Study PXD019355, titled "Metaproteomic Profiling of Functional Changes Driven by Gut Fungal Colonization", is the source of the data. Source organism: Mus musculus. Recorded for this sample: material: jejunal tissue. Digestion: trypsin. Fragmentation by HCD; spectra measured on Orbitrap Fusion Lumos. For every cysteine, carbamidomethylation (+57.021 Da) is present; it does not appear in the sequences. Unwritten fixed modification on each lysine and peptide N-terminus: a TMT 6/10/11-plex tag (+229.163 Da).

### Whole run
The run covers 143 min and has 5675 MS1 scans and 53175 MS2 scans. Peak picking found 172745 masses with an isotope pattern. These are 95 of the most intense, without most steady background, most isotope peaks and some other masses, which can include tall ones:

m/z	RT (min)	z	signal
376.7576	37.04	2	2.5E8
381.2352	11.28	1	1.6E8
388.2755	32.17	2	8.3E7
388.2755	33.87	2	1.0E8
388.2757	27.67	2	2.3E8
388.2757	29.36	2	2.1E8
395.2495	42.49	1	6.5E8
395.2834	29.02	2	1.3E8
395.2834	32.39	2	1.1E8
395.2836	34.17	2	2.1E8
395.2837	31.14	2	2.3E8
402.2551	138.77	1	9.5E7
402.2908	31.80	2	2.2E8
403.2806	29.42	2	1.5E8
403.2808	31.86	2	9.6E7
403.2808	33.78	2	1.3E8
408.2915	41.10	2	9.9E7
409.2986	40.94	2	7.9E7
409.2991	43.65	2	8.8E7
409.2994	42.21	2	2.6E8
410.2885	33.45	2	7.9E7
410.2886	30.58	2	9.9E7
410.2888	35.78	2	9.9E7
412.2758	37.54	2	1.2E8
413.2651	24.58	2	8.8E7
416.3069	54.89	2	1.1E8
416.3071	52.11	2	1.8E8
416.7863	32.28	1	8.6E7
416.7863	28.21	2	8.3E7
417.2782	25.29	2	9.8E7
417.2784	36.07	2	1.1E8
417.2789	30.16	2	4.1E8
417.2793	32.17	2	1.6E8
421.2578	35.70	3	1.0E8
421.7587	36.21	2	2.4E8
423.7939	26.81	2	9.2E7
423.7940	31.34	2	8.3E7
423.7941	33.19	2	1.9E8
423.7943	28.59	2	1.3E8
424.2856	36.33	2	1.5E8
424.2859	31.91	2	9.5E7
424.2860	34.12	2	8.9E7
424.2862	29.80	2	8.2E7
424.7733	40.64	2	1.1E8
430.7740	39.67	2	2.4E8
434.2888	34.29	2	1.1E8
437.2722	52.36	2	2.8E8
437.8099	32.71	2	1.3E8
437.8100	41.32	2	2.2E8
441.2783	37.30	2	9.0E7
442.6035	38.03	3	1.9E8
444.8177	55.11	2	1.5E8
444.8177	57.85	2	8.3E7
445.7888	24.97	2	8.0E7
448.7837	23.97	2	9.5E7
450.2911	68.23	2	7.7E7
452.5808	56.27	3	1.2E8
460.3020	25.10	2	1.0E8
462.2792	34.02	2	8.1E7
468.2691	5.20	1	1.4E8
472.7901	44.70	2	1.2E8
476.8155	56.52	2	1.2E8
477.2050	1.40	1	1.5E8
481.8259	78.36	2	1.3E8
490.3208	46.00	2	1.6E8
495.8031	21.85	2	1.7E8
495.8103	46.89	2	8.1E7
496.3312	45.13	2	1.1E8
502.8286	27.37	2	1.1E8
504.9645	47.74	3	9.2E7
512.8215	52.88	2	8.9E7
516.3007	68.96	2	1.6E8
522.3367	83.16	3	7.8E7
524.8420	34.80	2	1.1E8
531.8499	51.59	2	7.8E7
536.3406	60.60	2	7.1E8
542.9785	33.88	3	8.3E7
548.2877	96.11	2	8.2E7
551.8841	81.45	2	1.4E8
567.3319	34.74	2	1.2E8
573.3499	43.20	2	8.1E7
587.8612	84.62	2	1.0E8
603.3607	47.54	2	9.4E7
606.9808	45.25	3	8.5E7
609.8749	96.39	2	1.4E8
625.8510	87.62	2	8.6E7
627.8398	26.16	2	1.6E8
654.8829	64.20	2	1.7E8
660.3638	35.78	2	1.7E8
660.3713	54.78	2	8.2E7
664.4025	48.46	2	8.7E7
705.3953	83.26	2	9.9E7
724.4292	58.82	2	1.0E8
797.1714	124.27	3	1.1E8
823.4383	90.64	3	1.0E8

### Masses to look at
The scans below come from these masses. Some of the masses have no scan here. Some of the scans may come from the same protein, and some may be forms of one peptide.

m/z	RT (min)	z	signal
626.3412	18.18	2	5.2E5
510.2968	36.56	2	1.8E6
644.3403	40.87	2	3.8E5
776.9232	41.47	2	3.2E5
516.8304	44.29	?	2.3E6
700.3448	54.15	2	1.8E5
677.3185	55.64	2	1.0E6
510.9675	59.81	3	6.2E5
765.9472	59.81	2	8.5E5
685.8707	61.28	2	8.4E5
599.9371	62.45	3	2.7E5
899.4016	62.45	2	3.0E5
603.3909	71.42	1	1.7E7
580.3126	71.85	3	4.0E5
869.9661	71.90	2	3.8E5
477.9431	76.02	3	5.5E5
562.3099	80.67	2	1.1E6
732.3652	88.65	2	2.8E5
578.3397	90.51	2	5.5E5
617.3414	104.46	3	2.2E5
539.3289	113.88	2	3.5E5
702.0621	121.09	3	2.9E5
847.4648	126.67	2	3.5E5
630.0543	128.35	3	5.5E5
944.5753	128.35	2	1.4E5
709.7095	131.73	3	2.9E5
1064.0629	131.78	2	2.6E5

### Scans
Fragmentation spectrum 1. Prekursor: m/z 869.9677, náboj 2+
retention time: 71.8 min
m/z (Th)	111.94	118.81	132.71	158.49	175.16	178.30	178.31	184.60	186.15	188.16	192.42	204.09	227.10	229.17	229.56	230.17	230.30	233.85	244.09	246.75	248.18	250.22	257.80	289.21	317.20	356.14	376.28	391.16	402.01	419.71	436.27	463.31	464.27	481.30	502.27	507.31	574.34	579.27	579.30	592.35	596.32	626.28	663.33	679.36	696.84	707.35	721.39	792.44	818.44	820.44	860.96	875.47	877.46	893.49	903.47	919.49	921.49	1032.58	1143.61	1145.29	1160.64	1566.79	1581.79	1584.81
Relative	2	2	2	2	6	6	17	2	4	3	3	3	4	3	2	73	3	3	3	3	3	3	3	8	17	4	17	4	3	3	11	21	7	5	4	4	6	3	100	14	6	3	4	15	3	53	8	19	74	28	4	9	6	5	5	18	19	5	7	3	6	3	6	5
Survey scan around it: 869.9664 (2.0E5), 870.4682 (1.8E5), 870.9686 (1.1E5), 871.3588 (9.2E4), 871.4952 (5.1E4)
Hits:
#1 SFDQLTPEESK (confidence 99%)
Ions assigned: 227.10 is internal-PE | 230.17 is cleaved tag | 244.09 is internal-DQ | 289.21 is a(1) | 317.20 is b(1) | 356.14 is internal-PEE | 376.28 is y(1) | 391.16 is internal-FDQ | 436.27 is a(2) | 463.31 is y(2) | 464.27 is b(2) | 574.34 is y(3)-H2O | 579.30 is b(3) | 592.35 is y(3) | 679.36 is a(4) | 707.35 is b(4) | 721.39 is y(4) | 792.44 is a(5) | 818.44 is y(5) | 820.44 is b(5) | 860.96 is precursor-H2O 2+ | 893.49 is a(6) | 903.47 is b(6)-H2O | 919.49 is y(6) | 921.49 is b(6) | 1032.58 is y(7) | 1143.61 is y(8)-NH3 | 1160.64 is y(8)

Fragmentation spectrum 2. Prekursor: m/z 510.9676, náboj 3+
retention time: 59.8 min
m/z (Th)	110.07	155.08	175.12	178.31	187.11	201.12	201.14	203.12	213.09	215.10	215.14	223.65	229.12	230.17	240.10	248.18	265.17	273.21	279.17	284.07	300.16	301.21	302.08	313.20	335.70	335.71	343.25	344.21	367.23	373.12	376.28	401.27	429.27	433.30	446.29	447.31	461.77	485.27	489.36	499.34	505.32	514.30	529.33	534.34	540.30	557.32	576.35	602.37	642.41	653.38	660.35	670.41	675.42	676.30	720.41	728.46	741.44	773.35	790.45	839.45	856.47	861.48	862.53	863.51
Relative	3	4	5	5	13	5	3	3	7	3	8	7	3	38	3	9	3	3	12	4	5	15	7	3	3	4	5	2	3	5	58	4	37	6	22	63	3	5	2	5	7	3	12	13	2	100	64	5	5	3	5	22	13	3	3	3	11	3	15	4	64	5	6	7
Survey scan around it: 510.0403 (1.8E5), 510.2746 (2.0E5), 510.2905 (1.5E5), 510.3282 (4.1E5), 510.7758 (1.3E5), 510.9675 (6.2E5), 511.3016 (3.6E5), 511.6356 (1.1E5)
Hits:
#1 AQQLADVEAK (confidence 99%)
Ions assigned: 187.11 is internal-DV-CO | 201.12 is internal-VE-CO | 215.10 is internal-DV | 229.12 is internal-VE | 230.17 is cleaved tag | 273.21 is a(1) | 300.16 is internal-LAD | 301.21 is b(1) | 376.28 is y(1) | 401.27 is a(2) | 429.27 is b(2) | 447.31 is y(2) | 529.33 is a(3) | 540.30 is b(3)-NH3 | 557.32 is b(3) | 576.35 is y(3) | 642.41 is a(4) | 653.38 is b(4)-NH3 | 670.41 is b(4) | 675.42 is y(4) | 741.44 is b(5) | 790.45 is y(5) | 839.45 is b(6)-NH3 | 856.47 is b(6) | 861.48 is y(6)

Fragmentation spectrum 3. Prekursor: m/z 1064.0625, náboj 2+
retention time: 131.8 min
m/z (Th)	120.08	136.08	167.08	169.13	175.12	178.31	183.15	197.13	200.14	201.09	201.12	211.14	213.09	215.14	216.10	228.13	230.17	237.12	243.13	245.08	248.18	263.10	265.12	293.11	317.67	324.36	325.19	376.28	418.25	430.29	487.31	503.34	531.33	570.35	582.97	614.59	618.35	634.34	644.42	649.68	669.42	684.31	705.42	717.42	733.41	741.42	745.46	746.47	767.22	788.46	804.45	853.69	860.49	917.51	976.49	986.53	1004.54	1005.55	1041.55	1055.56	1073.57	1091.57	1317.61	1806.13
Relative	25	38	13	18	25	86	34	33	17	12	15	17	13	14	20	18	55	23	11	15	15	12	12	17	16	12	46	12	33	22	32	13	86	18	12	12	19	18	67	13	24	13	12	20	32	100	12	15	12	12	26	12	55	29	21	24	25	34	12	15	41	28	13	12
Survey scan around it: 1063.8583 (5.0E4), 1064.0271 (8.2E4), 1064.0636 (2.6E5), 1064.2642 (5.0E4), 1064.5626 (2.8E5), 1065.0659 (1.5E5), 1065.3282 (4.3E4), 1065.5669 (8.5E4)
Hits:
#1 STLITDGSSPINLFNTAF (confidence 99%)
Ions assigned: 120.08 is imm F | 230.17 is cleaved tag | 237.12 is y(2) | 325.19 is internal-PIN | 418.25 is b(2) | 503.34 is a(3) | 531.33 is b(3) | 644.42 is b(4) | 745.46 is b(5) | 860.49 is b(6) | 917.51 is b(7) | 986.53 is b(8)-H2O | 1004.54 is b(8) | 1073.57 is b(9)-H2O | 1091.57 is b(9)

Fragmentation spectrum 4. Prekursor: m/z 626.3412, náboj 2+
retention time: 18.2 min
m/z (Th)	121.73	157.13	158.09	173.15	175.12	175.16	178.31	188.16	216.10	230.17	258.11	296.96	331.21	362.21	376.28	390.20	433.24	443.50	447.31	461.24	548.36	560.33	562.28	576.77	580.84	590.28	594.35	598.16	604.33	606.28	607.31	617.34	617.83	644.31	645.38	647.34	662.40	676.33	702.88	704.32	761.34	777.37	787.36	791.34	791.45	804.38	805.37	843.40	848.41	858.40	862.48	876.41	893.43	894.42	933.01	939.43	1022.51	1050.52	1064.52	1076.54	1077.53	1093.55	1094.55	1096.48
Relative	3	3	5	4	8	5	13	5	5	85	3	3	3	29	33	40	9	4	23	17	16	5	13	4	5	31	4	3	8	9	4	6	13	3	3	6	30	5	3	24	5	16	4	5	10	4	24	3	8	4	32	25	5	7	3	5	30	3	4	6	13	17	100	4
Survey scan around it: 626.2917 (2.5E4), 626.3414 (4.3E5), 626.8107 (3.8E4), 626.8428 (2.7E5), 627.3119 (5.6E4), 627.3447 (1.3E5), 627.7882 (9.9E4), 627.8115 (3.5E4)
Hits:
#1 CAENTAK (confidence 99%)
Ions assigned: 216.10 is internal-NT | 230.17 is cleaved tag | 362.21 is a(1) | 376.28 is y(1) | 390.20 is b(1) | 433.24 is a(2) | 447.31 is y(2) | 461.24 is b(2) | 548.36 is y(3) | 562.28 is a(3) | 590.28 is b(3) | 617.34 is precursor-H2O 2+ | 617.83 is precursor-NH3 2+ | 645.38 is y(4)-NH3 | 662.40 is y(4) | 676.33 is a(4) | 704.32 is b(4) | 777.37 is a(5) | 787.36 is b(5)-H2O | 791.45 is y(5) | 805.37 is b(5) | 848.41 is a(6) | 858.40 is b(6)-H2O | 862.48 is y(6) | 876.41 is b(6)

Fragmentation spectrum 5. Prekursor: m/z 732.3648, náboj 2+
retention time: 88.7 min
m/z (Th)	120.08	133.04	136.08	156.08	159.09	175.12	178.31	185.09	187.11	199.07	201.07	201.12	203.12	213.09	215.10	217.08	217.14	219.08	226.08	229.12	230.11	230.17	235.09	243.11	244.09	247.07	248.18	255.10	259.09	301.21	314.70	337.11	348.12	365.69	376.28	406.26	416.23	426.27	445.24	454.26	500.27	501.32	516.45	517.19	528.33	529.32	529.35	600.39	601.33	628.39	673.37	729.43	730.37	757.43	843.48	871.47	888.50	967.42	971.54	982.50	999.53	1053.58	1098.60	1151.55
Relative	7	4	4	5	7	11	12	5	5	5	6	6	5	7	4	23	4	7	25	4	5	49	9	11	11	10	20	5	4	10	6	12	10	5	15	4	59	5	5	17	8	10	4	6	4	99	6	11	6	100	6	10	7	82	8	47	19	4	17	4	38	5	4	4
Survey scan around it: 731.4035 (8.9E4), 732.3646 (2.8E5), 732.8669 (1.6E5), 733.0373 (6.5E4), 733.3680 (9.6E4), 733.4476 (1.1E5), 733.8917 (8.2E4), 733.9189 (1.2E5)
Hits:
#1 ADIVENQVMDT (confidence 99%)
Ions assigned: 201.12 is internal-DI-CO | 217.08 is y(2)-H2O | 219.08 is internal-MD-CO | 226.08 is internal-EN-H2O | 229.12 is internal-DI | 230.17 is cleaved tag | 235.09 is y(2) | 243.11 is internal-NQ | 244.09 is internal-EN | 247.07 is internal-MD | 301.21 is b(1) | 348.12 is y(3)-H2O | 416.23 is b(2) | 501.32 is a(3) | 529.32 is b(3) | 600.39 is a(4) | 628.39 is b(4) | 729.43 is a(5) | 757.43 is b(5) | 843.48 is a(6) | 871.47 is b(6) | 971.54 is a(7) | 982.50 is b(7)-NH3 | 999.53 is b(7) | 1098.60 is b(8)

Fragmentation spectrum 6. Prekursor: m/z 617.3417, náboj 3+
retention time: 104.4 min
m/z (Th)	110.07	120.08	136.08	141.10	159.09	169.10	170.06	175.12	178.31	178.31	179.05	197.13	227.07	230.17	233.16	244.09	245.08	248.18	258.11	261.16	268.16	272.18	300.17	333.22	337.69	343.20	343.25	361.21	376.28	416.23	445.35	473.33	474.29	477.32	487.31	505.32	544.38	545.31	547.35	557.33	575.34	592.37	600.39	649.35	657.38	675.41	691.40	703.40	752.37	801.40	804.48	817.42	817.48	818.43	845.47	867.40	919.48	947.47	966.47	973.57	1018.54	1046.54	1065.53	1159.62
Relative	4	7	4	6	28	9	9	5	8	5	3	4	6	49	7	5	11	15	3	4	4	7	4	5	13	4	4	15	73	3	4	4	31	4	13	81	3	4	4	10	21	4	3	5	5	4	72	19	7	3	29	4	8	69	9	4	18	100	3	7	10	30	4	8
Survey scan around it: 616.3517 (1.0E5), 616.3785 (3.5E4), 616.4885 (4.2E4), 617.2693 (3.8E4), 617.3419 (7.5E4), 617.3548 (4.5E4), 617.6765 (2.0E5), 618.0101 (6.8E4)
Hits:
#1 MLTQDEVLWEK (confidence 99%)
Ions assigned: 159.09 is imm W | 227.07 is internal-DE-H2O | 230.17 is cleaved tag | 244.09 is internal-QD | 245.08 is internal-DE | 272.18 is internal-LW-CO | 300.17 is internal-LW | 333.22 is a(1) | 337.69 is y(3)-NH3 2+ | 343.20 is internal-LTQ | 361.21 is b(1) | 376.28 is y(1) | 474.29 is b(2) | 487.31 is y(2)-H2O | 505.32 is y(2) | 547.35 is a(3) | 557.33 is b(3)-H2O | 575.34 is b(3) | 675.41 is a(4) | 691.40 is y(3) | 703.40 is b(4) | 801.40 is b(5)-NH3 | 804.48 is y(4) | 818.43 is b(5) | 919.48 is a(6) | 947.47 is b(6) | 1018.54 is a(7) | 1046.54 is b(7) | 1159.62 is b(8)

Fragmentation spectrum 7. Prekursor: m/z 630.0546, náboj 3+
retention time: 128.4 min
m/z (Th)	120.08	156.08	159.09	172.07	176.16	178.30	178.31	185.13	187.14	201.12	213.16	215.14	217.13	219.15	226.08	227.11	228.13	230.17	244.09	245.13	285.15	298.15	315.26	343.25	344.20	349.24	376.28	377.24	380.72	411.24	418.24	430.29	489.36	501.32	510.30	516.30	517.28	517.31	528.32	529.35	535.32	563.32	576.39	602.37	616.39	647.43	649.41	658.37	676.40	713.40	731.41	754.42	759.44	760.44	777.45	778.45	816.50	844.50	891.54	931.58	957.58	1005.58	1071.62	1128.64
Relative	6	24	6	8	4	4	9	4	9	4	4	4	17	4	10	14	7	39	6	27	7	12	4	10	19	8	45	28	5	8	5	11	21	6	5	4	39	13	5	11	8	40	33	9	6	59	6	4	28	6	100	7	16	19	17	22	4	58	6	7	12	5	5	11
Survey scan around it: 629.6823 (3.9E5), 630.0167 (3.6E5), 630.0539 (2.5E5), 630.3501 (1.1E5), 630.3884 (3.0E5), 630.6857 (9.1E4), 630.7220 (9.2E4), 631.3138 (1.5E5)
Hits:
#1 ISVSDLINGIASLK (confidence 99%)
Ions assigned: 172.07 is internal-NG | 185.13 is internal-IA | 201.12 is internal-SL | 228.13 is internal-IN | 230.17 is cleaved tag | 285.15 is internal-ING | 315.26 is a(1) | 343.25 is b(1) | 376.28 is y(1) | 430.29 is b(2) | 489.36 is y(2) | 529.35 is b(3) | 576.39 is y(3) | 616.39 is b(4) | 647.43 is y(4) | 713.40 is b(5)-H2O | 731.41 is b(5) | 816.50 is a(6) | 844.50 is b(6) | 931.58 is y(7) | 957.58 is b(7) | 1071.62 is b(8) | 1128.64 is b(9)

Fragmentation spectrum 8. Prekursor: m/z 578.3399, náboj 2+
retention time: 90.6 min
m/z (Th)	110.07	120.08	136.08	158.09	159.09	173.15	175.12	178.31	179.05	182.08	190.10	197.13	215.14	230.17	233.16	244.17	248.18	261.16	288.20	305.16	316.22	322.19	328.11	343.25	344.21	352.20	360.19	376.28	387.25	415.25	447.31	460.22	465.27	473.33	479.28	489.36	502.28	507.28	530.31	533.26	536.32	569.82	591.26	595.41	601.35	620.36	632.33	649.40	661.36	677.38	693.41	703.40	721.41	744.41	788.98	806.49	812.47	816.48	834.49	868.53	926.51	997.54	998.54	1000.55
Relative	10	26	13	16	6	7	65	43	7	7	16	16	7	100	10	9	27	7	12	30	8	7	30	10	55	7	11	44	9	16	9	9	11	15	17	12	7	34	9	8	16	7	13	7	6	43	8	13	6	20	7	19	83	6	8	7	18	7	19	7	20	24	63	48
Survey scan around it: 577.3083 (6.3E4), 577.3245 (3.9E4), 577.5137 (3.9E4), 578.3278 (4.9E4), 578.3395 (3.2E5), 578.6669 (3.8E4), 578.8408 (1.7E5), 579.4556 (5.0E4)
Hits:
#1 NYLTIFR (confidence 99%)
Ions assigned: 120.08 is imm F | 136.08 is imm Y | 158.09 is y(1)-NH3 | 175.12 is y(1) | 197.13 is internal-LT-H2O | 215.14 is internal-LT | 230.17 is cleaved tag | 233.16 is internal-IF-CO | 261.16 is internal-IF | 305.16 is y(2)-NH3 | 316.22 is a(1) | 322.19 is y(2) | 344.21 is b(1) | 479.28 is a(2) | 507.28 is b(2) | 536.32 is y(4) | 569.82 is precursor-NH3 2+ | 620.36 is b(3) | 649.40 is y(5) | 693.41 is a(4) | 703.40 is b(4)-H2O | 721.41 is b(4) | 806.49 is a(5) | 812.47 is y(6) | 816.48 is b(5)-H2O | 834.49 is b(5)

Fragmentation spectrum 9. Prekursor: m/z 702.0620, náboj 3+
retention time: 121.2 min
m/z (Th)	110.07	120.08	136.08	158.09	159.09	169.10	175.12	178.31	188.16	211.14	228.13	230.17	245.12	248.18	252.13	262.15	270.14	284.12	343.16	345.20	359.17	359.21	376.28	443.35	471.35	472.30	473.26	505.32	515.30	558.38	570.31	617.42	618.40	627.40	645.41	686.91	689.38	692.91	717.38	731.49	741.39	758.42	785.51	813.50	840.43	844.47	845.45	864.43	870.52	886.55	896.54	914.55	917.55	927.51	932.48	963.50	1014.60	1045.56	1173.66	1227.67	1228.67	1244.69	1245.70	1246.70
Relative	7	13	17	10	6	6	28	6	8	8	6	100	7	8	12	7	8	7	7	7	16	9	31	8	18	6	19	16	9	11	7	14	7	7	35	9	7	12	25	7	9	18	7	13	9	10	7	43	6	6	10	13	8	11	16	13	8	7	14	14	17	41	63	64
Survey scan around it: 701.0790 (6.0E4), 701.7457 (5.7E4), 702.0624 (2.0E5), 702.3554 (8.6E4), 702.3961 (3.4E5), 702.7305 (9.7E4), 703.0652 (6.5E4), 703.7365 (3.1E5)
Hits:
#1 QDPFPLYPGELLEK (confidence 98%)
Ions assigned: 120.08 is imm F | 136.08 is imm Y | 230.17 is cleaved tag | 376.28 is y(1) | 473.26 is b(2) | 505.32 is y(2) | 570.31 is b(3) | 618.40 is y(3) | 689.38 is a(4) | 717.38 is b(4) | 731.49 is y(4) | 917.55 is y(6) | 927.51 is b(6) | 1014.60 is y(7)

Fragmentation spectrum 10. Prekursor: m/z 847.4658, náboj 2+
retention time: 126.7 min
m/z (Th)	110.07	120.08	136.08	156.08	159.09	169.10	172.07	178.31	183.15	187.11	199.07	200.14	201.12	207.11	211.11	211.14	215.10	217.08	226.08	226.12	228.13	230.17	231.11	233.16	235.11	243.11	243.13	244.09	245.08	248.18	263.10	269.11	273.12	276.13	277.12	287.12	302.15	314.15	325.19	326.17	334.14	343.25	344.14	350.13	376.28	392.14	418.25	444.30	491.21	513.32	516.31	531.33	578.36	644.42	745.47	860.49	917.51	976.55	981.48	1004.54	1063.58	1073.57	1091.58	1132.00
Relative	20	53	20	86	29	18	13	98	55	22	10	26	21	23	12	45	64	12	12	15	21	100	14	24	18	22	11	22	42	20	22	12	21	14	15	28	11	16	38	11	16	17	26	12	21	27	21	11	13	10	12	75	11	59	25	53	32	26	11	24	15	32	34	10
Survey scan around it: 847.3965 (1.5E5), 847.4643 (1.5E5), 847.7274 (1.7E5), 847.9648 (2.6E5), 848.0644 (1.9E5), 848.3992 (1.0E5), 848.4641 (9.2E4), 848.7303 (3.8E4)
Relative to scan 3, the neutral mass is about 433.19 Da lighter. Recurring here: scan 3's b(2), b(3), b(4), b(5), b(6), b(7), b(8) and b(9).
Hits:
#1 STLITDGSSPINLF (confidence 99%)
Ions assigned: 120.08 is imm F | 230.17 is cleaved tag | 325.19 is internal-PIN | 418.25 is b(2) | 513.32 is b(3)-H2O | 531.33 is b(3) | 644.42 is b(4) | 745.47 is b(5) | 860.49 is b(6) | 917.51 is b(7) | 976.55 is a(8) | 1004.54 is b(8) | 1063.58 is a(9) | 1073.57 is b(9)-H2O | 1091.58 is b(9)

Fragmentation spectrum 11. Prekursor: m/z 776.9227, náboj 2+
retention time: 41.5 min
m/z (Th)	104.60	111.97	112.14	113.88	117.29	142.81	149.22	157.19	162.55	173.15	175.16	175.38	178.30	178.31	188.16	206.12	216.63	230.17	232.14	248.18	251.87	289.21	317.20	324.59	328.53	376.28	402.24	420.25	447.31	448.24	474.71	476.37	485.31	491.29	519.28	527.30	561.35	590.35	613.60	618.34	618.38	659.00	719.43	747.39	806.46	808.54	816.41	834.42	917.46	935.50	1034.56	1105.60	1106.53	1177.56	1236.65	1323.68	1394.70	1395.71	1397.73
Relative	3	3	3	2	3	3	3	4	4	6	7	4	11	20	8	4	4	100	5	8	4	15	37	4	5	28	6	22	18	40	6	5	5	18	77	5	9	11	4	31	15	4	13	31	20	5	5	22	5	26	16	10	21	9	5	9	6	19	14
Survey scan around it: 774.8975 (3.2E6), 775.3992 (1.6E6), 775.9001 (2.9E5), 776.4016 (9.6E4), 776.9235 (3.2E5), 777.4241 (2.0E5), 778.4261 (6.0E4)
Hits:
#1 SMAVESTGNAK (confidence 99%)
Ions assigned: 230.17 is cleaved tag | 289.21 is a(1) | 317.20 is b(1) | 376.28 is y(1) | 420.25 is a(2) | 447.31 is y(2) | 448.24 is b(2) | 491.29 is a(3) | 519.28 is b(3) | 561.35 is y(3) | 590.35 is a(4) | 618.34 is b(4) | 618.38 is y(4) | 719.43 is y(5) | 747.39 is b(5) | 806.46 is y(6) | 816.41 is b(6)-H2O | 834.42 is b(6) | 917.46 is b(7)-H2O | 935.50 is y(7) | 1034.56 is y(8) | 1105.60 is y(9) | 1106.53 is b(9) | 1177.56 is b(10) | 1236.65 is y(10)

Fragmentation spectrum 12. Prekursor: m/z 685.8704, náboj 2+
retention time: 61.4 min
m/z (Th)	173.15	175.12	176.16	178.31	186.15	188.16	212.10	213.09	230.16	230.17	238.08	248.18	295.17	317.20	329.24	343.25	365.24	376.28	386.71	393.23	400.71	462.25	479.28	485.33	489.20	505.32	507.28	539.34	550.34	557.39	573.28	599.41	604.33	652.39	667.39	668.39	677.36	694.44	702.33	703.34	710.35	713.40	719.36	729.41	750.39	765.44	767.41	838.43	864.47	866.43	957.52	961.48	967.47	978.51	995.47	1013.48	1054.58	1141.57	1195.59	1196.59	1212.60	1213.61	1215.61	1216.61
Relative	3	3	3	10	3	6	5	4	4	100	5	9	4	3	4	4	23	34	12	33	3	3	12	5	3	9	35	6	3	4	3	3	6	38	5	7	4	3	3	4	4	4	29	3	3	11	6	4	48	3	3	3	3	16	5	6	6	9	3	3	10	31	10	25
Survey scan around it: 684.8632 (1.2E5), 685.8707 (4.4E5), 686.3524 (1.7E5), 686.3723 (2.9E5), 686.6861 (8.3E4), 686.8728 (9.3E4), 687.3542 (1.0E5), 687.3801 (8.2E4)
Hits:
#1 YNPDFEK (confidence 99%)
Ions assigned: 212.10 is internal-NP | 213.09 is internal-PD | 230.17 is cleaved tag | 365.24 is a(1) | 376.28 is y(1) | 393.23 is b(1) | 479.28 is a(2) | 489.20 is internal-PDFE | 505.32 is y(2) | 507.28 is b(2) | 604.33 is b(3) | 652.39 is y(3) | 677.36 is precursor-NH3 2+ | 702.33 is b(4)-NH3 | 719.36 is b(4) | 750.39 is y(4)-NH3 | 767.41 is y(4) | 838.43 is a(5) | 864.47 is y(5) | 866.43 is b(5) | 961.48 is y(6)-NH3 | 967.47 is a(6) | 978.51 is y(6) | 995.47 is b(6)

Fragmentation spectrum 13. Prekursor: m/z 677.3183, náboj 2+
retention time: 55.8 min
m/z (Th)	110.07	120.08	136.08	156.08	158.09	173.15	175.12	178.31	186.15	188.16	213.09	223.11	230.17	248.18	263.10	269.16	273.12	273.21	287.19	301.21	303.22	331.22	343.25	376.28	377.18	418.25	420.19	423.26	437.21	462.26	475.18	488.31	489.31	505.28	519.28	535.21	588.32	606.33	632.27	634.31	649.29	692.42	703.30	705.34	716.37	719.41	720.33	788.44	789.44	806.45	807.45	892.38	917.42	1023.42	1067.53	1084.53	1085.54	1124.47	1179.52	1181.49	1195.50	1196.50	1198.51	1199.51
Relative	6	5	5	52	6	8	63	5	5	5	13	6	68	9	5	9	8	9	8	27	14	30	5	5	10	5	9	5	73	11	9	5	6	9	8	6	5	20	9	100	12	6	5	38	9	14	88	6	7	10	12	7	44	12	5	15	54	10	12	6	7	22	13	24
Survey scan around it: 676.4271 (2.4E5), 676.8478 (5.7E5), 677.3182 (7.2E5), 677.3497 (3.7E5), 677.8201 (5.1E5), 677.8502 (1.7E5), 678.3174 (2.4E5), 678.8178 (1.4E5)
Hits:
#1 TMGDAPDFDR (confidence 99%)
Ions assigned: 120.08 is imm F | 158.09 is y(1)-NH3 | 175.12 is y(1) | 213.09 is internal-PD | 230.17 is cleaved tag | 263.10 is internal-DF | 273.12 is y(2)-NH3 | 303.22 is a(1) | 331.22 is b(1) | 420.19 is y(3)-NH3 | 437.21 is y(3) | 462.26 is b(2) | 475.18 is internal-PDFD | 519.28 is b(3) | 535.21 is y(4)-NH3 | 632.27 is y(5)-NH3 | 634.31 is b(4) | 649.29 is y(5) | 703.30 is y(6)-NH3 | 705.34 is b(5) | 720.33 is y(6) | 892.38 is y(8) | 917.42 is b(7) | 1023.42 is y(9) | 1179.52 is b(9)

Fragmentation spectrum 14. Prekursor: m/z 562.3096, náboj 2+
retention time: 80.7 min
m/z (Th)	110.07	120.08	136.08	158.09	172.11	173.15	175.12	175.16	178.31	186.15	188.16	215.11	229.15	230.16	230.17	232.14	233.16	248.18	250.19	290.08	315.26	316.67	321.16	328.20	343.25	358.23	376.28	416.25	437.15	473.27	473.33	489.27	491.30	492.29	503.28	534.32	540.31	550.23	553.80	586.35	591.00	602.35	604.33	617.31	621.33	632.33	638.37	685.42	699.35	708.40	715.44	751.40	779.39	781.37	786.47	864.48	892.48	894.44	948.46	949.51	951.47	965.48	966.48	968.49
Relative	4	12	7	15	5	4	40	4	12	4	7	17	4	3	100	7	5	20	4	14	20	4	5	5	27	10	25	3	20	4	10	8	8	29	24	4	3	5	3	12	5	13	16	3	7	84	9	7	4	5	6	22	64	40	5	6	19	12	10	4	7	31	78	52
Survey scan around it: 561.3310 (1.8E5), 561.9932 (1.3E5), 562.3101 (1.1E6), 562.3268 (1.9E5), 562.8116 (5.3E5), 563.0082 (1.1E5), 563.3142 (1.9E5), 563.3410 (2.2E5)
Hits:
#1 ICEFLGR (confidence 80%)
Ions assigned: 120.08 is imm F | 158.09 is y(1)-NH3 | 175.12 is y(1) | 215.11 is y(2)-NH3 | 230.17 is cleaved tag | 232.14 is y(2) | 290.08 is internal-CE | 315.26 is a(1) | 328.20 is y(3)-NH3 | 343.25 is b(1) | 437.15 is internal-CEF | 492.29 is y(4) | 503.28 is b(2) | 550.23 is internal-CEFL | 553.80 is precursor-NH3 2+ | 604.33 is a(3) | 621.33 is y(5) | 632.33 is b(3) | 751.40 is a(4) | 779.39 is b(4) | 781.37 is y(6) | 864.48 is a(5) | 892.48 is b(5) | 949.51 is b(6)

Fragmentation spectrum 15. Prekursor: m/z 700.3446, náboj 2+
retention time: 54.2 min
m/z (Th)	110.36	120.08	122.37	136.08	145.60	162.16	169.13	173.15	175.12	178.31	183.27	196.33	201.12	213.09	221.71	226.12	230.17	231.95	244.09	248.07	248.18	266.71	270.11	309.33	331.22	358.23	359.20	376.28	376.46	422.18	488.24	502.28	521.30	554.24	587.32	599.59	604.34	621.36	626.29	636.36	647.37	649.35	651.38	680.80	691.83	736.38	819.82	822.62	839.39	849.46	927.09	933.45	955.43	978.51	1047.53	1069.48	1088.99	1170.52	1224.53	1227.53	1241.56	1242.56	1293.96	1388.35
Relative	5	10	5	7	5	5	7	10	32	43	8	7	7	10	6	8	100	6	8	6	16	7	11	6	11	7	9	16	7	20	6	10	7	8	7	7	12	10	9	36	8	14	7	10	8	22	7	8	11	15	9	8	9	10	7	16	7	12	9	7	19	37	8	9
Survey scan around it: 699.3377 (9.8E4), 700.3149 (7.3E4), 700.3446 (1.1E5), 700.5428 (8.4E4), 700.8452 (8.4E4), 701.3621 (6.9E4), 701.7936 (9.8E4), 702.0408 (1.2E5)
Hits:
#1 TNGFSLESCR (confidence 99%)
Ions assigned: 120.08 is imm F | 175.12 is y(1) | 230.17 is cleaved tag | 331.22 is b(1) | 422.18 is y(3) | 502.28 is b(3) | 621.36 is a(4) | 649.35 is b(4) | 691.83 is precursor-NH3 2+ | 736.38 is b(5) | 849.46 is b(6) | 955.43 is y(8) | 978.51 is b(7) | 1047.53 is b(8)-H2O | 1069.48 is y(9)

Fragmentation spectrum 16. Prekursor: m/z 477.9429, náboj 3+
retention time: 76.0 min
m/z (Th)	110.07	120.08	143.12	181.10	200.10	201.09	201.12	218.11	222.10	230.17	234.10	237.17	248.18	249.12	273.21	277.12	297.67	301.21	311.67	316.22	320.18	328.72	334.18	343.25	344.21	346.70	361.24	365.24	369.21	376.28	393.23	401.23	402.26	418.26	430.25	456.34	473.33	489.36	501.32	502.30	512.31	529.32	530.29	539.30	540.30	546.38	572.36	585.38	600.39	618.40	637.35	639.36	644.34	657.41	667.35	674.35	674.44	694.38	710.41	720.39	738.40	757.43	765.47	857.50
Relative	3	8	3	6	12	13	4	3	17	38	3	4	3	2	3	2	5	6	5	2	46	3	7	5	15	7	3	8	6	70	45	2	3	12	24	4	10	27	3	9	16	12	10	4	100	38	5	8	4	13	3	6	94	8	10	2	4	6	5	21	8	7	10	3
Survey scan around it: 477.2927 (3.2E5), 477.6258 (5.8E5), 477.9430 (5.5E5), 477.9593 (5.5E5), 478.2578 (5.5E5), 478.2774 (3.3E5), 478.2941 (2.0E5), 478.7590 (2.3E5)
Hits:
#1 NWHFELK (confidence 99%)
Ions assigned: 110.07 is imm H | 120.08 is imm F | 230.17 is cleaved tag | 316.22 is a(1) | 334.18 is b(3) 2+ | 344.21 is b(1) | 376.28 is y(1) | 489.36 is y(2) | 502.30 is a(2) | 530.29 is b(2) | 600.39 is y(3)-H2O | 618.40 is y(3) | 639.36 is a(3) | 667.35 is b(3) | 765.47 is y(4)

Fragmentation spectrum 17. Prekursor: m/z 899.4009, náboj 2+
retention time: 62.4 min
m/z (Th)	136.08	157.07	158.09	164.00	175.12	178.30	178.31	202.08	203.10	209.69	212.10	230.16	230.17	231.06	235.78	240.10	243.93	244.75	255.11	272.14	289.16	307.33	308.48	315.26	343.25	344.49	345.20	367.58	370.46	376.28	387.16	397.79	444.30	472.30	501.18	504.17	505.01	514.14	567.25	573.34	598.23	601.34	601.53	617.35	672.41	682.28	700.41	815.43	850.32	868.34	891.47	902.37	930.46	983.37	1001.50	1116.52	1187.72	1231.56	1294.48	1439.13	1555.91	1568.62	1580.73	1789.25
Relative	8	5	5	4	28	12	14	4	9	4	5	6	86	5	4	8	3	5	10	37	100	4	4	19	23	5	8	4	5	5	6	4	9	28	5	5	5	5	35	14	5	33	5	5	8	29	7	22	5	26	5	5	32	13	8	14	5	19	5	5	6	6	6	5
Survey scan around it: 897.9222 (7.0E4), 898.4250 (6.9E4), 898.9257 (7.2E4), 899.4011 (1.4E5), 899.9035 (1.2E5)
Hits:
#1 LEEVDDADDYDNR (confidence 99%)
Ions assigned: 136.08 is imm Y | 158.09 is y(1)-NH3 | 175.12 is y(1) | 230.17 is cleaved tag | 231.06 is internal-DD | 272.14 is y(2)-NH3 | 289.16 is y(2) | 315.26 is a(1) | 343.25 is b(1) | 387.16 is y(3)-NH3 | 444.30 is a(2) | 472.30 is b(2) | 567.25 is y(4) | 573.34 is a(3) | 601.34 is b(3) | 672.41 is a(4) | 682.28 is y(5) | 700.41 is b(4) | 815.43 is b(5) | 868.34 is y(7) | 930.46 is b(6) | 983.37 is y(8) | 1001.50 is b(7) | 1116.52 is b(8) | 1231.56 is b(9)

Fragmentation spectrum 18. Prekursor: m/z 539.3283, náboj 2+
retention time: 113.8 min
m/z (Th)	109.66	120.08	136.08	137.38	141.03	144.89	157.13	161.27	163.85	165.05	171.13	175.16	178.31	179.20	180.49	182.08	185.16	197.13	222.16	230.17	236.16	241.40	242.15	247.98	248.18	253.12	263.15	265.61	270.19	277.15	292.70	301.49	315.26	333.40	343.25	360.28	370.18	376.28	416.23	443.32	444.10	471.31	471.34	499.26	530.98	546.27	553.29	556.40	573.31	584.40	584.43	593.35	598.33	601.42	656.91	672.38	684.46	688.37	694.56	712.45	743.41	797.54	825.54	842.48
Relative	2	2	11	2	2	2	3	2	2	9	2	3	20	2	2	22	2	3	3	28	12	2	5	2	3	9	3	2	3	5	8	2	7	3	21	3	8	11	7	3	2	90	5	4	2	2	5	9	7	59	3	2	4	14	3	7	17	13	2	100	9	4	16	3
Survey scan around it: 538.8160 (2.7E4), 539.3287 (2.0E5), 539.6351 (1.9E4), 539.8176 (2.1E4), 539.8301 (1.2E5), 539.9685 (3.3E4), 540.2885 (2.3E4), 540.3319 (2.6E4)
Hits:
#1 LQLQLAY (confidence 98%)
Ions assigned: 136.08 is imm Y | 182.08 is y(1) | 230.17 is cleaved tag | 242.15 is internal-QL | 253.12 is y(2) | 315.26 is a(1) | 343.25 is b(1) | 443.32 is a(2) | 471.31 is b(2) | 556.40 is a(3) | 584.40 is b(3) | 684.46 is a(4) | 712.45 is b(4) | 797.54 is a(5) | 825.54 is b(5)

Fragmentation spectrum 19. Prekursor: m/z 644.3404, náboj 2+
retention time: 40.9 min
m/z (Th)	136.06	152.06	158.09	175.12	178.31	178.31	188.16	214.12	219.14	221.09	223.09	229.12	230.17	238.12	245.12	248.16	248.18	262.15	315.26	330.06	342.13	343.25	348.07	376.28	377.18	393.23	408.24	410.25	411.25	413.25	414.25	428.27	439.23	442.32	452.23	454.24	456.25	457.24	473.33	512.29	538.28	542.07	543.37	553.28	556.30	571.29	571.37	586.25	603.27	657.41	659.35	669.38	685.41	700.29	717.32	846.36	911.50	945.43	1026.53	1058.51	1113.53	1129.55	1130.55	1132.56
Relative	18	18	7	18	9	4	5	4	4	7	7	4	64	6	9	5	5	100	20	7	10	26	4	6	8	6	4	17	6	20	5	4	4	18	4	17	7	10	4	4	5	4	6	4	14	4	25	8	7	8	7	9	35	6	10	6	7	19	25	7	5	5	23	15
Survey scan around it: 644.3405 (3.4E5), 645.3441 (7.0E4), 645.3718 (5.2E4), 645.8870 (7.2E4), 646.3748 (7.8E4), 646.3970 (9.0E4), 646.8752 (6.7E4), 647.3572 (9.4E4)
Hits:
#1 IVENPEDSR (confidence 99%)
Ions assigned: 158.09 is y(1)-NH3 | 175.12 is y(1) | 229.12 is internal-VE | 230.17 is cleaved tag | 245.12 is y(2)-NH3 | 262.15 is y(2) | 315.26 is a(1) | 342.13 is internal-PED | 343.25 is b(1) | 377.18 is y(3) | 442.32 is b(2) | 543.37 is a(3) | 571.37 is b(3) | 586.25 is y(5)-NH3 | 603.27 is y(5) | 657.41 is a(4) | 685.41 is b(4) | 700.29 is y(6)-NH3 | 717.32 is y(6) | 846.36 is y(7) | 911.50 is b(6) | 945.43 is y(8) | 1026.53 is b(7)

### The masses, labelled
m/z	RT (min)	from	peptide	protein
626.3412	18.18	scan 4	CAENTAK	Acat1
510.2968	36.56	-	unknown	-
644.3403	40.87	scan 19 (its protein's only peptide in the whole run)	IVENPEDSR	Mrps15 (rests on one peptide)
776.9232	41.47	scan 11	SMAVESTGNAK	Mvp
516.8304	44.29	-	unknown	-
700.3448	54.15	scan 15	TNGFSLESCR	Capn1
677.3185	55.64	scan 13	TMGDAPDFDR	Gstm1
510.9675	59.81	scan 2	AQQLADVEAK	Mvp
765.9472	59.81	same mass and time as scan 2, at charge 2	AQQLADVEAK	Mvp
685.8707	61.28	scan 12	YNPDFEK	Gstm1
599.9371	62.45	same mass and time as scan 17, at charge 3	LEEVDDADDYDNR	Capn1
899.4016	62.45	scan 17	LEEVDDADDYDNR	Capn1
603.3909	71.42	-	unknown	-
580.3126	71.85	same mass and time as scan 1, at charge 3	SFDQLTPEESK	Calu
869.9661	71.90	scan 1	SFDQLTPEESK	Calu
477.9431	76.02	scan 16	NWHFELK	Mvp
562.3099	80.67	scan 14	ICEFLGR (uncertain)	-
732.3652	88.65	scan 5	ADIVENQVMDT	Gstm1
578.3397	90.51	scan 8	NYLTIFR	Capn1
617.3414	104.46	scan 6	MLTQDEVLWEK	Mvp
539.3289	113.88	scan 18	LQLQLAY	Mvp
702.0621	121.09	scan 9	QDPFPLYPGELLEK	Mvp
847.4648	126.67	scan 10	STLITDGSSPINLF	Mvp
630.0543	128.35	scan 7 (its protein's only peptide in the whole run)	ISVSDLINGIASLK	Cd47 (rests on one peptide)
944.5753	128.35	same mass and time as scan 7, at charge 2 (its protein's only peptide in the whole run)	ISVSDLINGIASLK	Cd47 (rests on one peptide)
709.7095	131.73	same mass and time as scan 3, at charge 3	STLITDGSSPINLFNTAF	Mvp
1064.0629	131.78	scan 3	STLITDGSSPINLFNTAF	Mvp

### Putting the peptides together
- Scans 2, 3, 6, 9, 10, 11, 16 and 18: 8 peptides of Major vault protein (Mvp, Q9EQK5). These scans cover residues 94-107, 407-417, 537-550, 713-723, 784-793 and 829-846 of its 861 residues.
- Scans 5, 12 and 13: 3 peptides of Glutathione S-transferase Mu 1 (Gstm1, P10649). These scans cover residues 34-43, 97-107 and 116-122 of its 218 residues.
- Scans 8, 15 and 17: 3 peptides of Calpain-1 catalytic subunit (Capn1, O35350). These scans cover residues 401-413, 581-590 and 618-624 of its 713 residues.